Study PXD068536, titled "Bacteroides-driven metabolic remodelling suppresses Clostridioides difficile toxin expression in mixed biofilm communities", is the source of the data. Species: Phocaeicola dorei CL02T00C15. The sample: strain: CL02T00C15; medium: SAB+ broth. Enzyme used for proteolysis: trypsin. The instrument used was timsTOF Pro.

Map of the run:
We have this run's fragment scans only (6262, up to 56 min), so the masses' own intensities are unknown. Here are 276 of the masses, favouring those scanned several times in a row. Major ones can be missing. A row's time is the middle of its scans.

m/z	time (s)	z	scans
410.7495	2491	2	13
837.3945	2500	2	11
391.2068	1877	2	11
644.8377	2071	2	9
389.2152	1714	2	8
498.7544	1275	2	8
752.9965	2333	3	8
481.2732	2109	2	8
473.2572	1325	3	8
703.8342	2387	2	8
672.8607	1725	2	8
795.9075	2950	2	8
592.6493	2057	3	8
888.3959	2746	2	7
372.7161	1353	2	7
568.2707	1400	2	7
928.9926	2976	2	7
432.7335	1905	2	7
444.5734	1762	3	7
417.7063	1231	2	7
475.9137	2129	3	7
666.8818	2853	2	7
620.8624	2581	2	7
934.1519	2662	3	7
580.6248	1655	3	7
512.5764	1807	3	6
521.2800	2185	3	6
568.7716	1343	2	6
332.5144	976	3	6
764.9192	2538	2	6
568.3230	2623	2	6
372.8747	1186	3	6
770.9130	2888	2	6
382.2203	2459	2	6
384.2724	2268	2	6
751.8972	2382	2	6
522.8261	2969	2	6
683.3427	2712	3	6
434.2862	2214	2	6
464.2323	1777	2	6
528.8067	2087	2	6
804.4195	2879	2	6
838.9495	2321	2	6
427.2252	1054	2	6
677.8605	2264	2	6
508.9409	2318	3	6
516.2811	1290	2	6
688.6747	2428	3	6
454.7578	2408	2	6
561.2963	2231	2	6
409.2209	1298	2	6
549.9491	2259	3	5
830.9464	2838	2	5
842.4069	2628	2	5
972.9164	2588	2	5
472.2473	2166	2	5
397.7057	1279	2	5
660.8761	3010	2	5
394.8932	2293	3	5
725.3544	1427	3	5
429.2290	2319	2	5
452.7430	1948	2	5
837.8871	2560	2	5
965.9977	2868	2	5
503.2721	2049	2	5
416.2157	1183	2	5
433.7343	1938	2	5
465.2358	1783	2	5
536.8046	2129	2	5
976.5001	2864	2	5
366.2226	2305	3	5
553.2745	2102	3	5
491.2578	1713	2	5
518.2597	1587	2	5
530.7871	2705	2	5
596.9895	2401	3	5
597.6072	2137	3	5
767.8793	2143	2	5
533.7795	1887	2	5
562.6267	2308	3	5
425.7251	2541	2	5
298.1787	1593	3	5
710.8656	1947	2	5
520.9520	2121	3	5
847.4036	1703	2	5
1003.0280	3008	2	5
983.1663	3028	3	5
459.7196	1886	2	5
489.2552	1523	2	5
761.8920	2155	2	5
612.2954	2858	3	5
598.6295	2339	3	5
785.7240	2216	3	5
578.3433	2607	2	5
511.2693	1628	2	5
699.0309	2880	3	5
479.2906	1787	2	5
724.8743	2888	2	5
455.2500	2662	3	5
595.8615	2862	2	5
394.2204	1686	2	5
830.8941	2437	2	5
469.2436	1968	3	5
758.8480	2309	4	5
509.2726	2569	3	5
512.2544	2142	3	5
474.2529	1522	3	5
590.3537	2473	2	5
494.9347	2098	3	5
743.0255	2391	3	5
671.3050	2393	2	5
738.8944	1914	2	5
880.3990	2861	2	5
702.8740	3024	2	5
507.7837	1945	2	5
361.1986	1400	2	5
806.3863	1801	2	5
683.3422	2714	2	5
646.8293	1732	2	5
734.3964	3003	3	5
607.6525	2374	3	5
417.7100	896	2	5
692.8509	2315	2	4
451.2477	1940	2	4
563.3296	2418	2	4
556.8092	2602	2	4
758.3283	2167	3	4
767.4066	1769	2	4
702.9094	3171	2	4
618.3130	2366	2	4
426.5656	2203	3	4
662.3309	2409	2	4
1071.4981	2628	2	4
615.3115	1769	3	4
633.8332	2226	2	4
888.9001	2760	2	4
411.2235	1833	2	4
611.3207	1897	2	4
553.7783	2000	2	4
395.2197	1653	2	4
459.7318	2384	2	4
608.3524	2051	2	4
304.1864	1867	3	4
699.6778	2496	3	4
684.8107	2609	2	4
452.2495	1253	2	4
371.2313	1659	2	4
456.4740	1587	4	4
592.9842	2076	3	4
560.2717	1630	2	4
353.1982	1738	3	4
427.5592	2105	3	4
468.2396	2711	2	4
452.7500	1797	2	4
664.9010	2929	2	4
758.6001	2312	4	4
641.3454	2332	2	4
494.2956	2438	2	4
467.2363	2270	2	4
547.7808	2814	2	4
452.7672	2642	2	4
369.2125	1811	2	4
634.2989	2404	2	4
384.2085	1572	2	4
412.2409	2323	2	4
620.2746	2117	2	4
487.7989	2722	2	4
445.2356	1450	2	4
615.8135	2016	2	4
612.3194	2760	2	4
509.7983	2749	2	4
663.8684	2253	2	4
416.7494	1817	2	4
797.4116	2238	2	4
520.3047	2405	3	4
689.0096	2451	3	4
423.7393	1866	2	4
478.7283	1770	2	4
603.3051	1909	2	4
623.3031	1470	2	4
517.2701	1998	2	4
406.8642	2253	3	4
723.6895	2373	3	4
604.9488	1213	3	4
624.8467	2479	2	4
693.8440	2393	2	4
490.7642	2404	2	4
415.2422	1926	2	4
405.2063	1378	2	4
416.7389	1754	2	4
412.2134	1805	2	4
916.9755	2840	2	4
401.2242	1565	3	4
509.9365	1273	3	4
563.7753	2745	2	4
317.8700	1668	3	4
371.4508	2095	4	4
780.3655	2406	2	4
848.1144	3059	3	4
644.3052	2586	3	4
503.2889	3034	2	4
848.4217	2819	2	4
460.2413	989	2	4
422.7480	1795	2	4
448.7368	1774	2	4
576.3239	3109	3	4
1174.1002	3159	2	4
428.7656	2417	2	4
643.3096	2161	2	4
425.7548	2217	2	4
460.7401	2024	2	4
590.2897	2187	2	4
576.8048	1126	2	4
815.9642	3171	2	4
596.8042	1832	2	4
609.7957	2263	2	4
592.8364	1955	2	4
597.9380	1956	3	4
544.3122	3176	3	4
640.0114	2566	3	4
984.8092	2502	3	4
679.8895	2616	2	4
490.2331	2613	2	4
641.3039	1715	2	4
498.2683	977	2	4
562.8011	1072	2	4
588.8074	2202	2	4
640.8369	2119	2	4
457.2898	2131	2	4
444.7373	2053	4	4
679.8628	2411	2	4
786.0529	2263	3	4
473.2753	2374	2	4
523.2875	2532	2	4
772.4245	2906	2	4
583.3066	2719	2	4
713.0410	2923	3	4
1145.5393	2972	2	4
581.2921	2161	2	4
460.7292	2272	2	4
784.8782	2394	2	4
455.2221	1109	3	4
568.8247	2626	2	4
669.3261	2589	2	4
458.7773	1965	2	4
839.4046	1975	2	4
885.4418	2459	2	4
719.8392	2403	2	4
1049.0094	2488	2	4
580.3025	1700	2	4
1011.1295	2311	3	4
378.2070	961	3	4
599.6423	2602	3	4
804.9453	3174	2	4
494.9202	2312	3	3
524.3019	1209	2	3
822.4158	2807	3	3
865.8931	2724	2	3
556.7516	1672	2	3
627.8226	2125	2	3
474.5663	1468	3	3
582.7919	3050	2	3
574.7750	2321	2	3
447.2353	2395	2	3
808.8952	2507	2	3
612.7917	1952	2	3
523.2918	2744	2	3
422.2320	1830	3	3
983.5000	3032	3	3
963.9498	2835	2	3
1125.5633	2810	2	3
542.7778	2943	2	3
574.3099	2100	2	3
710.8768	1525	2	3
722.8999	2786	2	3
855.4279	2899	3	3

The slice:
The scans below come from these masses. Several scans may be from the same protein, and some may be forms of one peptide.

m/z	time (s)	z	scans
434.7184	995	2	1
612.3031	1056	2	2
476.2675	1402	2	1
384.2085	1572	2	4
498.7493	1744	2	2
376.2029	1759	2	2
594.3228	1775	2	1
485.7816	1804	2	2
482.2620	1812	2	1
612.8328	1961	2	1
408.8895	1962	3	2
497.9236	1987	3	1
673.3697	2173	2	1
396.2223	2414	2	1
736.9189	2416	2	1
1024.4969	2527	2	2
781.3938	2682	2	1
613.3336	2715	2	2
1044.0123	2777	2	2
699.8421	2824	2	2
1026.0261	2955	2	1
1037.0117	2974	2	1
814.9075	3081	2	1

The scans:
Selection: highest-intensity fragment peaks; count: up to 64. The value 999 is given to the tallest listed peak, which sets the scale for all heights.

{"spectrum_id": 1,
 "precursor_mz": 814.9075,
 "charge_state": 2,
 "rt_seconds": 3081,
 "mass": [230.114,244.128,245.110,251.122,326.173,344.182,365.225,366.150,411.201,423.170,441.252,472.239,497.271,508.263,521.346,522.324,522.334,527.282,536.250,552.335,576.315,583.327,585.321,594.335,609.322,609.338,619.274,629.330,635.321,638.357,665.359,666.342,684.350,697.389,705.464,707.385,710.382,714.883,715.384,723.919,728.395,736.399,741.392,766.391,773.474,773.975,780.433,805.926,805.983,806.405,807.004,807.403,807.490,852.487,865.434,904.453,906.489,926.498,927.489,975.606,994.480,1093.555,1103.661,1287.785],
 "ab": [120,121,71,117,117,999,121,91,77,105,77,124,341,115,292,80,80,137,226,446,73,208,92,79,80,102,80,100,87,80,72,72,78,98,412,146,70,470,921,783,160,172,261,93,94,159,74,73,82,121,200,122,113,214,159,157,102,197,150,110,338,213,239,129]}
Peptide matches:
  MFSGIVEEYAEVVR [fairly high]
Peaks accounted for:
994.480 → y8+
536.250 → b5+
1093.555 → y9+
736.399 → y6+
865.434 → y7+
806.405 → parent-NH3++
251.122 → a2+
423.170 → b4+
366.150 → b3+
635.321 → b6+

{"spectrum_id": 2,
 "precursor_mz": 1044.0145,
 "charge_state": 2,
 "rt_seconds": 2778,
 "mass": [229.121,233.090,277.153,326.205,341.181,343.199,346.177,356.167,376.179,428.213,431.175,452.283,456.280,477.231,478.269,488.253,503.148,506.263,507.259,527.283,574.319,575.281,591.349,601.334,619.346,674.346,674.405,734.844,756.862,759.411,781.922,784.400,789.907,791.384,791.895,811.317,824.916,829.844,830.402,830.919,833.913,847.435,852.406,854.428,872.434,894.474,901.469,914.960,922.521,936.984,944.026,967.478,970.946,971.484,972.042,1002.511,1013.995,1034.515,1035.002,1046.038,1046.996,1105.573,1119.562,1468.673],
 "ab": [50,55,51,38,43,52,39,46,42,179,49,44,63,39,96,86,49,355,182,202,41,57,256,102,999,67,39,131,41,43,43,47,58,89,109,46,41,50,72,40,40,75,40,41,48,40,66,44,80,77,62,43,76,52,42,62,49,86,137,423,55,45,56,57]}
Peptide matches:
  LYSAAIPMGLSQYGSATDGGK [fairly high]
Peaks accounted for:
619.346 → b6+
506.263 → b5+
591.349 → a6+
1035.002 → parent-H2O++
734.844 → y15++
601.334 → b6-H2O+
478.269 → a5+
791.384 → y16++
488.253 → b5-H2O+
847.435 → b8+
1468.673 → y15+
343.199 → internal-SAAI
277.153 → b2+
376.179 → y4+
346.177 → b3-H2O+
477.231 → y5+

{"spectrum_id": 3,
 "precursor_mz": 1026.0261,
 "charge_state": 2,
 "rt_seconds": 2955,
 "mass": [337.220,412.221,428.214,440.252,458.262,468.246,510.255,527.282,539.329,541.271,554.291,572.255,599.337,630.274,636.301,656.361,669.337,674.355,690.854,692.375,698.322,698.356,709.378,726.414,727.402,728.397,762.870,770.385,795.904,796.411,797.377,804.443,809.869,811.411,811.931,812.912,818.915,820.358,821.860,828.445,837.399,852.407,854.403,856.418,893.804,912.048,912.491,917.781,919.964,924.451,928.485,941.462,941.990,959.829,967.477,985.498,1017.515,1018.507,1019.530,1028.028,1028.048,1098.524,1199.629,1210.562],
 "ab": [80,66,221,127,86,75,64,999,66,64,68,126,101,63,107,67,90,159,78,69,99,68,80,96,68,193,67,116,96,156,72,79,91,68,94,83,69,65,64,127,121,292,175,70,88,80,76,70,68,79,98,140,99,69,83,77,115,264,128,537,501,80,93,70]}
Peptide matches:
  AVSTVNGVLGEAVGQMYVEK [fairly high]
Peaks accounted for:
728.397 → b8+
854.403 → y7+
440.252 → b5-H2O+
1017.515 → parent-NH3++
669.337 → y5+
458.262 → b5+
797.377 → y6+
1210.562 → y11+
554.291 → b6-H2O+

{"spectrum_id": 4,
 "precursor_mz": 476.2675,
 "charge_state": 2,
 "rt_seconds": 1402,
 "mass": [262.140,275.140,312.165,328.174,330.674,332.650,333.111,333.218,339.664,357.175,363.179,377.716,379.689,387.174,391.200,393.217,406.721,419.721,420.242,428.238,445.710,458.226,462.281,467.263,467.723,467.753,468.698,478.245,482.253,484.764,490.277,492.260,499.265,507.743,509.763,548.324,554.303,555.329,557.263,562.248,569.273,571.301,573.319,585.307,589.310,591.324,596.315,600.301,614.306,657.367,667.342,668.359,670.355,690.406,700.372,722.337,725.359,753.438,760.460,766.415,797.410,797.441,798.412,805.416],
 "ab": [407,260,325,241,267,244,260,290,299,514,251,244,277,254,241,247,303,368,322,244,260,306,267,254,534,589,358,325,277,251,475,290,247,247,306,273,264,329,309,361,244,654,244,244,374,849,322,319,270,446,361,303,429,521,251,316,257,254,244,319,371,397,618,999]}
Peptide matches:
  RGYITVDK [fairly high]
Peaks accounted for:
805.416 → b7+
591.324 → b5+
467.753 → parent-NH3++
490.277 → b4+
262.140 → y2+
462.281 → a4+
467.263 → parent-H2O++
573.319 → b5-H2O+

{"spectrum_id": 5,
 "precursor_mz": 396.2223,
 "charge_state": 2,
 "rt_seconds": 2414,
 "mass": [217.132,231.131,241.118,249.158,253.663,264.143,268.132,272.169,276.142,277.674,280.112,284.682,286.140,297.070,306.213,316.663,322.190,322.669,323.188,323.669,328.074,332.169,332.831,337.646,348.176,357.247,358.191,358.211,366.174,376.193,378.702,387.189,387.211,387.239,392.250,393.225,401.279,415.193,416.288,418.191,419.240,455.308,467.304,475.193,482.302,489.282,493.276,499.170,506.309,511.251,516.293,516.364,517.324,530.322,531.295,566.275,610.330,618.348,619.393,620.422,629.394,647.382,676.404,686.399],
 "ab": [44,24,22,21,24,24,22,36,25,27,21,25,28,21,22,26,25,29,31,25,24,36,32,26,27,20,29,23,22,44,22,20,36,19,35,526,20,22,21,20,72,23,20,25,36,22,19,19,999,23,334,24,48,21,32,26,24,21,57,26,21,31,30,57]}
Peptide matches:
  DGLIFAR [fairly high]
Peaks accounted for:
506.309 → y4+
393.225 → y3+
619.393 → y5+
286.140 → b3+
268.132 → b3-H2O+
489.282 → y4-NH3+

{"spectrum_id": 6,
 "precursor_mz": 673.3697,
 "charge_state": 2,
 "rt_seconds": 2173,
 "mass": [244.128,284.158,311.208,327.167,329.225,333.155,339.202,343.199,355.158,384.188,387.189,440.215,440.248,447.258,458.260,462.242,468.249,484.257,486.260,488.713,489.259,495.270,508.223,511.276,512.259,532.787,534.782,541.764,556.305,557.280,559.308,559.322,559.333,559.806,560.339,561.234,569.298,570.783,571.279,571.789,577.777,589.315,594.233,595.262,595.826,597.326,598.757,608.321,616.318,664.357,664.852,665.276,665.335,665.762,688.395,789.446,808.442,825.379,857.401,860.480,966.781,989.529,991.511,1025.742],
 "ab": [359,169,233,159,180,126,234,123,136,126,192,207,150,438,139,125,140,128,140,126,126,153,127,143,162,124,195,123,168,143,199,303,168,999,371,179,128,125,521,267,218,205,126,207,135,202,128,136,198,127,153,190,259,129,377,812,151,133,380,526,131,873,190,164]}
Peptide matches:
  GVSIEATQISGVGK [high]
Peaks accounted for:
989.529 → y10+
789.446 → y8+
860.480 → y9+
447.258 → y5+
688.395 → y7+
560.339 → y6+
244.128 → b3+
339.202 → b4-H2O+
495.270 → y10++
664.852 → parent-NH3++
468.249 → b5-H2O+
486.260 → b5+
458.260 → a5+
664.357 → parent-H2O++
343.199 → y4-NH3+

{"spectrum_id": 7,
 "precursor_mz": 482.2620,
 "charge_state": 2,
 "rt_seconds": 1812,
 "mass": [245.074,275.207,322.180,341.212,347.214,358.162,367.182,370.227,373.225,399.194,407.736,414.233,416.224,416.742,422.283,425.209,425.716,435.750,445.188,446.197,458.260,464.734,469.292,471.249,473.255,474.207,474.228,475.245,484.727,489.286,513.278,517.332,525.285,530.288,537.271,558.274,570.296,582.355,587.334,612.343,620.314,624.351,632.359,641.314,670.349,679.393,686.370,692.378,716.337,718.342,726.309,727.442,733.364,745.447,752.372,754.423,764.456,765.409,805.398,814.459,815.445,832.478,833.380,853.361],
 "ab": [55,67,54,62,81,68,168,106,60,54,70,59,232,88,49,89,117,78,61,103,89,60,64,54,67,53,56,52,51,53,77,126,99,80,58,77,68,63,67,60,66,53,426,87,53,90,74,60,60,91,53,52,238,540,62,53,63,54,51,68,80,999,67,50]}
Peptide matches:
  MSLDELKK [high]
Peaks accounted for:
832.478 → y7+
745.447 → y6+
632.359 → y5+
517.332 → y4+
416.742 → y7++
815.445 → y7-NH3+
407.736 → y7-H2O++
358.162 → internal-LDE
814.459 → y7-H2O+
473.255 → parent-H2O++
275.207 → y2+
373.225 → y6++
245.074 → internal-DE
727.442 → y6-H2O+

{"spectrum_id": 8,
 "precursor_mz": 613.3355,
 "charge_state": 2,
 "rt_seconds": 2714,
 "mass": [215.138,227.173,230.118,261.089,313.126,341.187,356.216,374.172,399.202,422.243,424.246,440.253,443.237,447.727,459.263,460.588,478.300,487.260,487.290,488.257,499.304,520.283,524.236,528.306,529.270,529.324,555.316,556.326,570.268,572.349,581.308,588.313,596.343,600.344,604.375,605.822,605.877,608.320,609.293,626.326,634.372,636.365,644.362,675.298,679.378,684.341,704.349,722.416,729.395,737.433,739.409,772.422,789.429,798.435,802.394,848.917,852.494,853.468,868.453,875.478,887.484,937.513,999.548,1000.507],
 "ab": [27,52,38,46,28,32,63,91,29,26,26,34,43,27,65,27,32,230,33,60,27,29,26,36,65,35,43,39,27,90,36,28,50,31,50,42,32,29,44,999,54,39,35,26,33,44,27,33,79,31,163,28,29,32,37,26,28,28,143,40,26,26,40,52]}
Peptide matches:
  LLMELPAPDAR [high]
Peaks accounted for:
626.326 → y6+
487.260 → b4+
739.409 → y7+
868.453 → y8+
374.172 → internal-LME
572.349 → a5+
459.263 → a4+
529.270 → y5+
227.173 → b2+
261.089 → internal-ME
609.293 → y6-NH3+
679.378 → b6-H2O+
600.344 → b5+
608.320 → y6-H2O+

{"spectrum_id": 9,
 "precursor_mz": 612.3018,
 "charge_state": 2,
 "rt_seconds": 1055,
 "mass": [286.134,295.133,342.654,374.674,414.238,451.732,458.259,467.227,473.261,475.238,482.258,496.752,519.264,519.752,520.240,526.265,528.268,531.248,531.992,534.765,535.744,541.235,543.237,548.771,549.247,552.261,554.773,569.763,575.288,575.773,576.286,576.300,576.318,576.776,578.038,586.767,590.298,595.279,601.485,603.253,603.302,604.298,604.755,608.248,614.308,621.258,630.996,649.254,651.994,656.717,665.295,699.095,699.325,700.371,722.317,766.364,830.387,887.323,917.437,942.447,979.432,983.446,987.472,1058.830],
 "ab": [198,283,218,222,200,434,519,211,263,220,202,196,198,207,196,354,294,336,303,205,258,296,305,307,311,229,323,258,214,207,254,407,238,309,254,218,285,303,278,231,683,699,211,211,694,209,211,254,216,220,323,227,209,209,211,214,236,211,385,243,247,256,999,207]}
Peptide matches:
  HVAENNTPDVK [fairly high]
Peaks accounted for:
987.472 → y9+
603.302 → parent-H2O++
458.259 → y4+
665.295 → b6+
374.674 → b7-H2O++
534.765 → y10-H2O++

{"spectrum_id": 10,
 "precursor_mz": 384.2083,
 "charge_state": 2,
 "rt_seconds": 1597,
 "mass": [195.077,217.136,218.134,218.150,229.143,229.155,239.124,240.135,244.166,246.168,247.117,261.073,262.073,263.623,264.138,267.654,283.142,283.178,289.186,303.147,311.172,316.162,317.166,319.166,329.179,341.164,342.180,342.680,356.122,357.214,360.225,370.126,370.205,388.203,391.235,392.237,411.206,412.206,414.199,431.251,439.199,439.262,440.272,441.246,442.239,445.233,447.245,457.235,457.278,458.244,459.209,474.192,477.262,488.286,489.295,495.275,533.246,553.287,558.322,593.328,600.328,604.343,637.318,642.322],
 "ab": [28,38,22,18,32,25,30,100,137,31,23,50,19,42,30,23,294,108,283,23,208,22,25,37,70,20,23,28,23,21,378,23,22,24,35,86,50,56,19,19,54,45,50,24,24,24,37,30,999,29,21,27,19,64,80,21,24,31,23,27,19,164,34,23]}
Peptide matches:
  YFPAAAK [high]
Peaks accounted for:
457.278 → y5+
360.225 → y4+
283.142 → a2+
289.186 → y3+
311.172 → internal-PAAA
604.343 → y6+
240.135 → internal-PAA
229.143 → y5++
218.150 → y2+

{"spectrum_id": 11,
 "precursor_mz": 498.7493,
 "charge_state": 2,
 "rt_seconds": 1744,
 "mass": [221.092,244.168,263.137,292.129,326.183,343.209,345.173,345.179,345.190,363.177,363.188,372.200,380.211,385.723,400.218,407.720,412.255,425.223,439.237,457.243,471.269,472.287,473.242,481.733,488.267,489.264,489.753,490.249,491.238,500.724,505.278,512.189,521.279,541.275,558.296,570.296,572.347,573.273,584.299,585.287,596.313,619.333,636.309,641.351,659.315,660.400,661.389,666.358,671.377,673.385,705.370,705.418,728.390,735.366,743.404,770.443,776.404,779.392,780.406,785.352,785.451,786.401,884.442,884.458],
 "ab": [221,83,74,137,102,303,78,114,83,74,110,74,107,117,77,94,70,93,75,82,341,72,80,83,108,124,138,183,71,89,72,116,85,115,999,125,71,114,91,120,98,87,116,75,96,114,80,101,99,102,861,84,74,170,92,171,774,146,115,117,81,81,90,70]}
Peptide matches:
  GYAFSQPAR [high]
Peaks accounted for:
558.296 → y5+
705.370 → y6+
776.404 → y7+
471.269 → y4+
343.209 → y3+
221.092 → b2+
292.129 → b3+
541.275 → y5-NH3+
326.183 → y3-NH3+

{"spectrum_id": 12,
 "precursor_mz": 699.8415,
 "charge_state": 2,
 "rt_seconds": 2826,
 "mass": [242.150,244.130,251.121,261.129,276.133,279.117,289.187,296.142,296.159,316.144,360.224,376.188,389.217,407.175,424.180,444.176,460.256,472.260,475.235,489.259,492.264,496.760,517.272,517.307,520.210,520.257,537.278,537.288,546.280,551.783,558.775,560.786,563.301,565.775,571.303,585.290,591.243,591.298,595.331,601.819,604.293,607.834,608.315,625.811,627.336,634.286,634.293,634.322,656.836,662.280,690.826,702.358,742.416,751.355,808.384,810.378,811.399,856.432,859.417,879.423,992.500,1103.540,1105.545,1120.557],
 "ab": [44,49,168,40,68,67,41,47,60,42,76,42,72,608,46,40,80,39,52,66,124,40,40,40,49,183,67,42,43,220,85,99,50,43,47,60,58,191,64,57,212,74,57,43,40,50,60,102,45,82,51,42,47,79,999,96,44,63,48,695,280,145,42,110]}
Peptide matches:
  MFQLAGFDEAAAK [high]
Peaks accounted for:
808.384 → y8+
879.423 → y9+
407.175 → b3+
992.500 → y10+
551.783 → y11-H2O++
604.293 → y6+
591.298 → b5+
520.257 → b4+
251.121 → a2+
1103.540 → y11-NH3+
492.264 → a4+
1120.557 → y11+
634.322 → y12++
560.786 → y11++
460.256 → internal-FQLA
751.355 → y7+
360.224 → y4+
389.217 → internal-FQL
276.133 → internal-FQ
279.117 → b2+
489.259 → y5+
690.826 → parent-H2O++
563.301 → a5+
242.150 → internal-QL
625.811 → y12-NH3++
376.188 → y7++
289.187 → y3+
496.760 → y10++

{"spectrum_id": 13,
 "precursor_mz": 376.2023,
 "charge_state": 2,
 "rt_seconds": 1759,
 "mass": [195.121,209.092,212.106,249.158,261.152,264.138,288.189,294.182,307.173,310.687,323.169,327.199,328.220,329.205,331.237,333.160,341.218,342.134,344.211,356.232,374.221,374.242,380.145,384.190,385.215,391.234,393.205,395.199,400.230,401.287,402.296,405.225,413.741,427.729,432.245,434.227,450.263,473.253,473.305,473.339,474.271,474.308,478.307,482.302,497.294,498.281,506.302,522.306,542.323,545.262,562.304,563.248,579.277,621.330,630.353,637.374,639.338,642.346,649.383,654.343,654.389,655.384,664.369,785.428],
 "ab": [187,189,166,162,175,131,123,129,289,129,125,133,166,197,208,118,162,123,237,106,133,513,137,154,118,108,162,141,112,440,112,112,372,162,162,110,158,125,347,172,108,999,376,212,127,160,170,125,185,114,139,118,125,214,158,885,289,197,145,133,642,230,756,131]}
Peptide matches:
  SGEFAIK [low]
Peaks accounted for:
664.369 → y6+
478.307 → y4+
331.237 → y3+

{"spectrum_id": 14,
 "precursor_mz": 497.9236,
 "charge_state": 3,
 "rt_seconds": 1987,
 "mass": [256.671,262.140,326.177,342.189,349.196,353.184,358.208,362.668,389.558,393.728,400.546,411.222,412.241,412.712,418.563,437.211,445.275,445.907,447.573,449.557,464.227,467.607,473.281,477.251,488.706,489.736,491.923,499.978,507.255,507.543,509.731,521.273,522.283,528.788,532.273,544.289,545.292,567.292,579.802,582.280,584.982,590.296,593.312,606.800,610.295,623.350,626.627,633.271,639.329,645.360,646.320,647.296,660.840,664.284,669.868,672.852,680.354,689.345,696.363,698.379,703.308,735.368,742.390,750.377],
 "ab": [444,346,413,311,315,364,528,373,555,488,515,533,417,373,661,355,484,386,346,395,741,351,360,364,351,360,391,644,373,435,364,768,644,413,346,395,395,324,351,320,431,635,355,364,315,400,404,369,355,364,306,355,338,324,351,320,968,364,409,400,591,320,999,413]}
Peptide matches:
  KGELQWTQYPNK [fairly high]
Peaks accounted for:
742.390 → b6+
521.273 → y4+
411.222 → b4-NH3+
358.208 → y3+
750.377 → y6+
491.923 → parent-H2O+++
477.251 → b8-H2O++

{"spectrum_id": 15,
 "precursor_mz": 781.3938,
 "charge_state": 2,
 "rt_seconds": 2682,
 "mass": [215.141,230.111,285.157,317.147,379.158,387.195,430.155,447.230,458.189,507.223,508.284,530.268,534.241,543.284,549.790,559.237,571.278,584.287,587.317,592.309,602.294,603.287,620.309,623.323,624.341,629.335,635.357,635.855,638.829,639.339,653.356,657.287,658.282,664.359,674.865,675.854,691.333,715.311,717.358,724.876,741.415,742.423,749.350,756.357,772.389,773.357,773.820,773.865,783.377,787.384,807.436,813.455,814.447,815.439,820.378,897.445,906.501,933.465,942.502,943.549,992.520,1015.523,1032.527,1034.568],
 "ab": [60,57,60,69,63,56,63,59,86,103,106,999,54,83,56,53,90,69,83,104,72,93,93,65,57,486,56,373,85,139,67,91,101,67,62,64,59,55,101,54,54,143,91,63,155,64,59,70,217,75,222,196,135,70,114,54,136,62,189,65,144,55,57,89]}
Peptide matches:
  SFGSQIEAIVPSGNR [fairly high]
Peaks accounted for:
530.268 → y5+
629.335 → y6+
813.455 → y8+
942.502 → y9+
772.389 → parent-H2O++
742.423 → y7+
820.378 → b8+
592.309 → a6+
507.223 → b5+
620.309 → b6+
603.287 → b6-NH3+
749.350 → b7+
602.294 → b6-H2O+
664.359 → y13++
379.158 → b4+
933.465 → b9+
1032.527 → b10+
1015.523 → b10-NH3+

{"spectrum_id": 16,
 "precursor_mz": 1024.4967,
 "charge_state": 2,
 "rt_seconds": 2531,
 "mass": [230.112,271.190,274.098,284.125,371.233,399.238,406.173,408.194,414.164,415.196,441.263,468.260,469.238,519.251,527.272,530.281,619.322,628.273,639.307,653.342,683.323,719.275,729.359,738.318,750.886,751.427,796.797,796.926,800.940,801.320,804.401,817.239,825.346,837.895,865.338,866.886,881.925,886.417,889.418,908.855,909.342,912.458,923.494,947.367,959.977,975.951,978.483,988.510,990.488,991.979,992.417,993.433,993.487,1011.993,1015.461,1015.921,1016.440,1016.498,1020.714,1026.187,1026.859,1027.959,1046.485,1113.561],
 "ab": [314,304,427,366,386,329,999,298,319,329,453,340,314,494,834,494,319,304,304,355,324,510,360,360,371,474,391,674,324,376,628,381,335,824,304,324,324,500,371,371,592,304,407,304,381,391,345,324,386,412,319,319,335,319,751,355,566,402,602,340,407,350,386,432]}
Peptide matches:
  NQYLYALTYNQGNAGTTR [low]
Peaks accounted for:
406.173 → b3+
804.401 → y8+
519.251 → b4+
619.322 → y6+
639.307 → y12-H2O++

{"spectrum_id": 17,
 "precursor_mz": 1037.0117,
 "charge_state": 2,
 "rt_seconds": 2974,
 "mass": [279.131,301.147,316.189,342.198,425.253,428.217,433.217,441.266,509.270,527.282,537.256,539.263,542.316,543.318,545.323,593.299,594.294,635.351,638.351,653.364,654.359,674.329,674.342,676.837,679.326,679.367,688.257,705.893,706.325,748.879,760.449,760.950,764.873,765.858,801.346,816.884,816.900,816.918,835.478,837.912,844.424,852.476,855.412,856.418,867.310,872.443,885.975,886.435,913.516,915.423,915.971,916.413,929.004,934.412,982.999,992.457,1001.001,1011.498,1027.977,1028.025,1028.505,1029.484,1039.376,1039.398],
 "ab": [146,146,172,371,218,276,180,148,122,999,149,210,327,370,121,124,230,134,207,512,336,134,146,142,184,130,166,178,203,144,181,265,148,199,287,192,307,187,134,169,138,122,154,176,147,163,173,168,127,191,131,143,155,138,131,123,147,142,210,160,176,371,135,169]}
Peptide matches: no peptide assigned

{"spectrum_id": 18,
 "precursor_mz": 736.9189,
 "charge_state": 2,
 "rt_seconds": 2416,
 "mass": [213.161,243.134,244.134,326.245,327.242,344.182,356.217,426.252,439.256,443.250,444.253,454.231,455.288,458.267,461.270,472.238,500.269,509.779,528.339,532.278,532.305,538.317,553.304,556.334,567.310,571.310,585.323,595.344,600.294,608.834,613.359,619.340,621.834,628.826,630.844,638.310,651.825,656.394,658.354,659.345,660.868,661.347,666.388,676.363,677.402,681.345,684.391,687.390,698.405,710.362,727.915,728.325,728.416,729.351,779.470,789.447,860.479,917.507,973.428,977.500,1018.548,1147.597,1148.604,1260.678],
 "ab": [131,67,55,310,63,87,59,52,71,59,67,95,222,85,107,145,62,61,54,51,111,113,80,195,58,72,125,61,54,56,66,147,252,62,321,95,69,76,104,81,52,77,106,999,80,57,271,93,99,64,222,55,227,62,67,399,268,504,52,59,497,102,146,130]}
Peptide matches:
  VILETGALGSASNIK [high]
Peaks accounted for:
676.363 → y7+
917.507 → y10+
1018.548 → y11+
789.447 → y8+
630.844 → y13++
326.245 → b3+
684.391 → b7+
860.479 → y9+
621.834 → y13-H2O++
728.416 → parent-NH3++
455.288 → b4+
727.915 → parent-H2O++
556.334 → b5+
619.340 → y6+
213.161 → b2+
1260.678 → y13+
538.317 → b5-H2O+
532.305 → y5+
461.270 → y4+
666.388 → b7-H2O+
658.354 → y7-H2O+
1147.597 → y12+
687.390 → y14++
344.182 → internal-LET
659.345 → y7-NH3+
656.394 → a7+
243.134 → internal-LE
779.470 → b8-H2O+
613.359 → b6+
509.779 → y11++
595.344 → b6-H2O+
356.217 → internal-ILE
528.339 → a5+

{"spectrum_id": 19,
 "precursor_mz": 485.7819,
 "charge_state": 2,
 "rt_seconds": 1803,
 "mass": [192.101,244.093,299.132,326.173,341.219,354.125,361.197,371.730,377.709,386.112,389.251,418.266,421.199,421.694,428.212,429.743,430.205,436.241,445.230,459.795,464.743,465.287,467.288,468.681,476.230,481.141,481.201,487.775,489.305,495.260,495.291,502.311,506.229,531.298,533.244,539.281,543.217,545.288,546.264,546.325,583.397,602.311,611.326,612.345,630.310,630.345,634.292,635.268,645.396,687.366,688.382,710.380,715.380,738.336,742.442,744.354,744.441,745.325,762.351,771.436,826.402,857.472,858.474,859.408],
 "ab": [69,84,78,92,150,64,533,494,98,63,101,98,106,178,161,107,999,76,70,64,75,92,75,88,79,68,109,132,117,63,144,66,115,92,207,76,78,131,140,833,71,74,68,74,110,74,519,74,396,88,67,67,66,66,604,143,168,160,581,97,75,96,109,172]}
Peptide matches:
  IDPVGAVATK [high]
Peaks accounted for:
546.325 → y6+
742.442 → y8+
371.730 → y8++
645.396 → y7+
495.291 → internal-PVGAVA
489.305 → y5+
418.266 → y4+
857.472 → y9+
326.173 → b3+

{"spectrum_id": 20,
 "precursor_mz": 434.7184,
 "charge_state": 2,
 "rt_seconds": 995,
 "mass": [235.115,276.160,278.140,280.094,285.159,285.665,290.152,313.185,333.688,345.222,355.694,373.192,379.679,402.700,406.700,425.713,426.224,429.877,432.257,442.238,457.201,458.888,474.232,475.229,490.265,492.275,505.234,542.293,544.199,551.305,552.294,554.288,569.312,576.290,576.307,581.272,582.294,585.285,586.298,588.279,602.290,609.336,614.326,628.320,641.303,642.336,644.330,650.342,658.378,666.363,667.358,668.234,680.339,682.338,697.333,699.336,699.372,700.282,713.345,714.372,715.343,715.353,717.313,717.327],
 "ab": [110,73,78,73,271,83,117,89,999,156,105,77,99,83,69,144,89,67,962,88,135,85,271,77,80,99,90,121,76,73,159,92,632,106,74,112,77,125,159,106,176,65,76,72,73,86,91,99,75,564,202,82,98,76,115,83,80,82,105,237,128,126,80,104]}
Peptide matches:
  SDPHSLGR [fairly high]
Peaks accounted for:
333.688 → y6++
432.257 → y4+
569.312 → y5+
666.363 → y6+
285.159 → y5++
345.222 → y3+
425.713 → parent-H2O++
235.115 → internal-PH
551.305 → y5-H2O+

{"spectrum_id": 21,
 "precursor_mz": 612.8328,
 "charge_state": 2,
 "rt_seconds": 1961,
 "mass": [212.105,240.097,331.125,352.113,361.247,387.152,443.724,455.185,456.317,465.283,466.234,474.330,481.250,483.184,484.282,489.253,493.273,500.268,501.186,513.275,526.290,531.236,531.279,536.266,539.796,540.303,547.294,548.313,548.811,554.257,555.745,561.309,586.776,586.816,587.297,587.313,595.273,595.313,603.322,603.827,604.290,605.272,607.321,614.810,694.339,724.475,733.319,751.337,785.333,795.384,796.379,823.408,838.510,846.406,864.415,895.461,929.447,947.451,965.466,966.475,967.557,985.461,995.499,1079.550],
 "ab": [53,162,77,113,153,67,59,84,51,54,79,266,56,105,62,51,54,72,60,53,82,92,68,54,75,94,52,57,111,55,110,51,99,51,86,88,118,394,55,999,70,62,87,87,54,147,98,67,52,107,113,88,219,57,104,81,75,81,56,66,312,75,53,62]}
Peptide matches:
  EQENLHLTLK [high]
Peaks accounted for:
603.827 → parent-H2O++
967.557 → y8+
474.330 → y4+
838.510 → y7+
240.097 → b2-H2O+
361.247 → y3+
724.475 → y6+
483.184 → b4-H2O+
864.415 → b7+
733.319 → b6-H2O+
947.451 → b8-H2O+
539.796 → y9-NH3++
751.337 → b6+
387.152 → b3+
966.475 → b8+ M+1
484.282 → y8++
501.186 → b4+
548.313 → y9++
846.406 → b7-H2O+
965.466 → b8+
465.283 → internal-LHLT
456.317 → y4-H2O+
Probably mixed in: NDTVTVEDGFK, 2+, precursor 612.79. Ions: b3+ 331.125, y5+ 595.273, y6+ 694.339, y7+ 795.384, y9+ 995.499

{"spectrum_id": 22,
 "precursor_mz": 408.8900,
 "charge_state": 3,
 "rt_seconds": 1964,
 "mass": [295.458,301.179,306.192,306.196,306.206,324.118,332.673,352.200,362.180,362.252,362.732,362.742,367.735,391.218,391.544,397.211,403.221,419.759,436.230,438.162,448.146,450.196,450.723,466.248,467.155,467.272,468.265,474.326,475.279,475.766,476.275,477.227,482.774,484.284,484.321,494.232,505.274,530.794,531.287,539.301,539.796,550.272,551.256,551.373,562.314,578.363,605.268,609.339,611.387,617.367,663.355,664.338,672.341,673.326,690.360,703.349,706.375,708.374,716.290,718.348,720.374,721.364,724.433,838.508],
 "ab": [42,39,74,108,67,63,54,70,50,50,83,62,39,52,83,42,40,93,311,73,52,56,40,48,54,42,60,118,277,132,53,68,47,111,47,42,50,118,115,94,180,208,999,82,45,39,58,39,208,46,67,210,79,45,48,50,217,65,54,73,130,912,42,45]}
The same neutral mass as scan 21, in a different charge state and at about the same time. The peaks in common include scan 21's y4+, y7+ and y8++.
Peptide matches:
  EQENLHLTLK [fairly high]
Peaks accounted for:
475.279 → y8-H2O++
611.387 → y5+
539.796 → y9-NH3++
475.766 → y8-NH3++
474.326 → y4+
484.284 → y8++
306.196 → y5++
539.301 → y9-H2O++
419.759 → y7++
362.742 → y6++
838.508 → y7+
494.232 → internal-ENLH
403.221 → parent-NH3+++

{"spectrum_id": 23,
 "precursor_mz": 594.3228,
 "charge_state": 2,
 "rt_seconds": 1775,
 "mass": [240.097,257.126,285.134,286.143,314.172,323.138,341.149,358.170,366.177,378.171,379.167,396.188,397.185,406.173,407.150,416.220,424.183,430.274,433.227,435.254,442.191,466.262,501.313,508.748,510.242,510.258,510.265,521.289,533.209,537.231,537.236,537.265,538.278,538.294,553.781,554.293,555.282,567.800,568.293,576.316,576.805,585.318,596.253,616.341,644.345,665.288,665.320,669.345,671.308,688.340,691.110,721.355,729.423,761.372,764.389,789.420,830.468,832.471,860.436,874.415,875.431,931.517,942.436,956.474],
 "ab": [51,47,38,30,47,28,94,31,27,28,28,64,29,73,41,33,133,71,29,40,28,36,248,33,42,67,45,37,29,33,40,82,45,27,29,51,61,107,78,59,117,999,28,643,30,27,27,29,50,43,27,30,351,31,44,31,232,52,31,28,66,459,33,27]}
Peptide matches:
  QQTTLDAGVVR [high]
Peaks accounted for:
585.318 → parent-H2O++
616.341 → y6+
931.517 → y9+
729.423 → y7+
501.313 → y5+
830.468 → y8+
430.274 → y4+
555.282 → b5-NH3+
554.293 → b5-H2O+
240.097 → b2-NH3+
257.126 → b2+
521.289 → y10-H2O++
466.262 → y9++
358.170 → b3+
442.191 → b4-NH3+

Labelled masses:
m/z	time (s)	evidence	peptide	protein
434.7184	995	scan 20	SDPHSLGR	M13 family metallopeptidase (A0AA95HMT6)
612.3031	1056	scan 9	HVAENNTPDVK	deoC
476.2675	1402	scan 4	RGYITVDK	Riboflavin synthase (A0A076J343)
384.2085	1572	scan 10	YFPAAAK	M13 family metallopeptidase (A0AA95HMT6)
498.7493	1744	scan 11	GYAFSQPAR	Quinoprotein amine dehydrogenase (A0AB35CBF7)
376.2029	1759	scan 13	SGEFAIK (only a guess)	DUF4374 domain-containing protein (A0AAX2QYG0), if the peptide is right
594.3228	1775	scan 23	QQTTLDAGVVR	DUF4374 domain-containing protein (A0AAX2QYG0)
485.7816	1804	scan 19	IDPVGAVATK	DUF4374 domain-containing protein (A0AAX2QYG0)
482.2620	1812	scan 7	MSLDELKK	M13 family metallopeptidase (A0AA95HMT6)
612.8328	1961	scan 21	EQENLHLTLK	Riboflavin synthase (A0A076J343)
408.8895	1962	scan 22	EQENLHLTLK	Riboflavin synthase (A0A076J343)
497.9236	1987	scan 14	KGELQWTQYPNK	DUF4374 domain-containing protein (A0AAX2QYG0)
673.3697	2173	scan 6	GVSIEATQISGVGK	DUF4374 domain-containing protein (A0AAX2QYG0)
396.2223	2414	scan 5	DGLIFAR	Quinoprotein amine dehydrogenase (A0AB35CBF7)
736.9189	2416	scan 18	VILETGALGSASNIK	deoC
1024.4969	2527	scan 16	NQYLYALTYNQGNAGTTR (uncertain)	DUF4374 domain-containing protein (A0AAX2QYG0), if the peptide is right
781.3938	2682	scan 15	SFGSQIEAIVPSGNR	Quinoprotein amine dehydrogenase (A0AB35CBF7)
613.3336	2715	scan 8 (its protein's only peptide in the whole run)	LLMELPAPDAR	pelA (rests on one peptide)
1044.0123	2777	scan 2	LYSAAIPMGLSQYGSATDGGK	DUF4374 domain-containing protein (A0AAX2QYG0)
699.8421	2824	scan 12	MFQLAGFDEAAAK	M13 family metallopeptidase (A0AA95HMT6)
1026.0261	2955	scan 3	AVSTVNGVLGEAVGQMYVEK	M13 family metallopeptidase (A0AA95HMT6)
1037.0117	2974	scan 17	unassigned	-
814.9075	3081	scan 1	MFSGIVEEYAEVVR	Riboflavin synthase (A0A076J343)

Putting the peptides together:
- Scans 1, 4, 21 and 22: 3 peptides of Riboflavin synthase (CE91St7_31670, A0A076J343). These scans cover residues 1-14, 18-27 and 132-139 of its 200 residues.
- Scans 2, 6, 14, 19 and 23: 5 peptides of DUF4374 domain-containing protein (E1J06_22230, A0AAX2QYG0). These scans cover residues 205-225, 249-260, 321-331 and 438-461 of its 466 residues. Scans 13 and 16 may belong here too.
- Scans 3, 7, 10, 12 and 20: 5 peptides of M13 family metallopeptidase (QNN11_06735, A0AA95HMT6). These scans cover residues 208-220, 253-260, 350-376 and 635-642 of its 678 residues.
- Scans 5, 11 and 15: 3 peptides of Quinoprotein amine dehydrogenase (KSU80_19615, A0AB35CBF7). These scans cover residues 123-137, 180-186 and 317-325 of its 358 residues.
- Scans 9 and 18: 2 peptides of Deoxyribose-phosphate aldolase (deoC, A0A5C6LEJ6). These scans cover residues 53-63 and 195-209 of its 315 residues.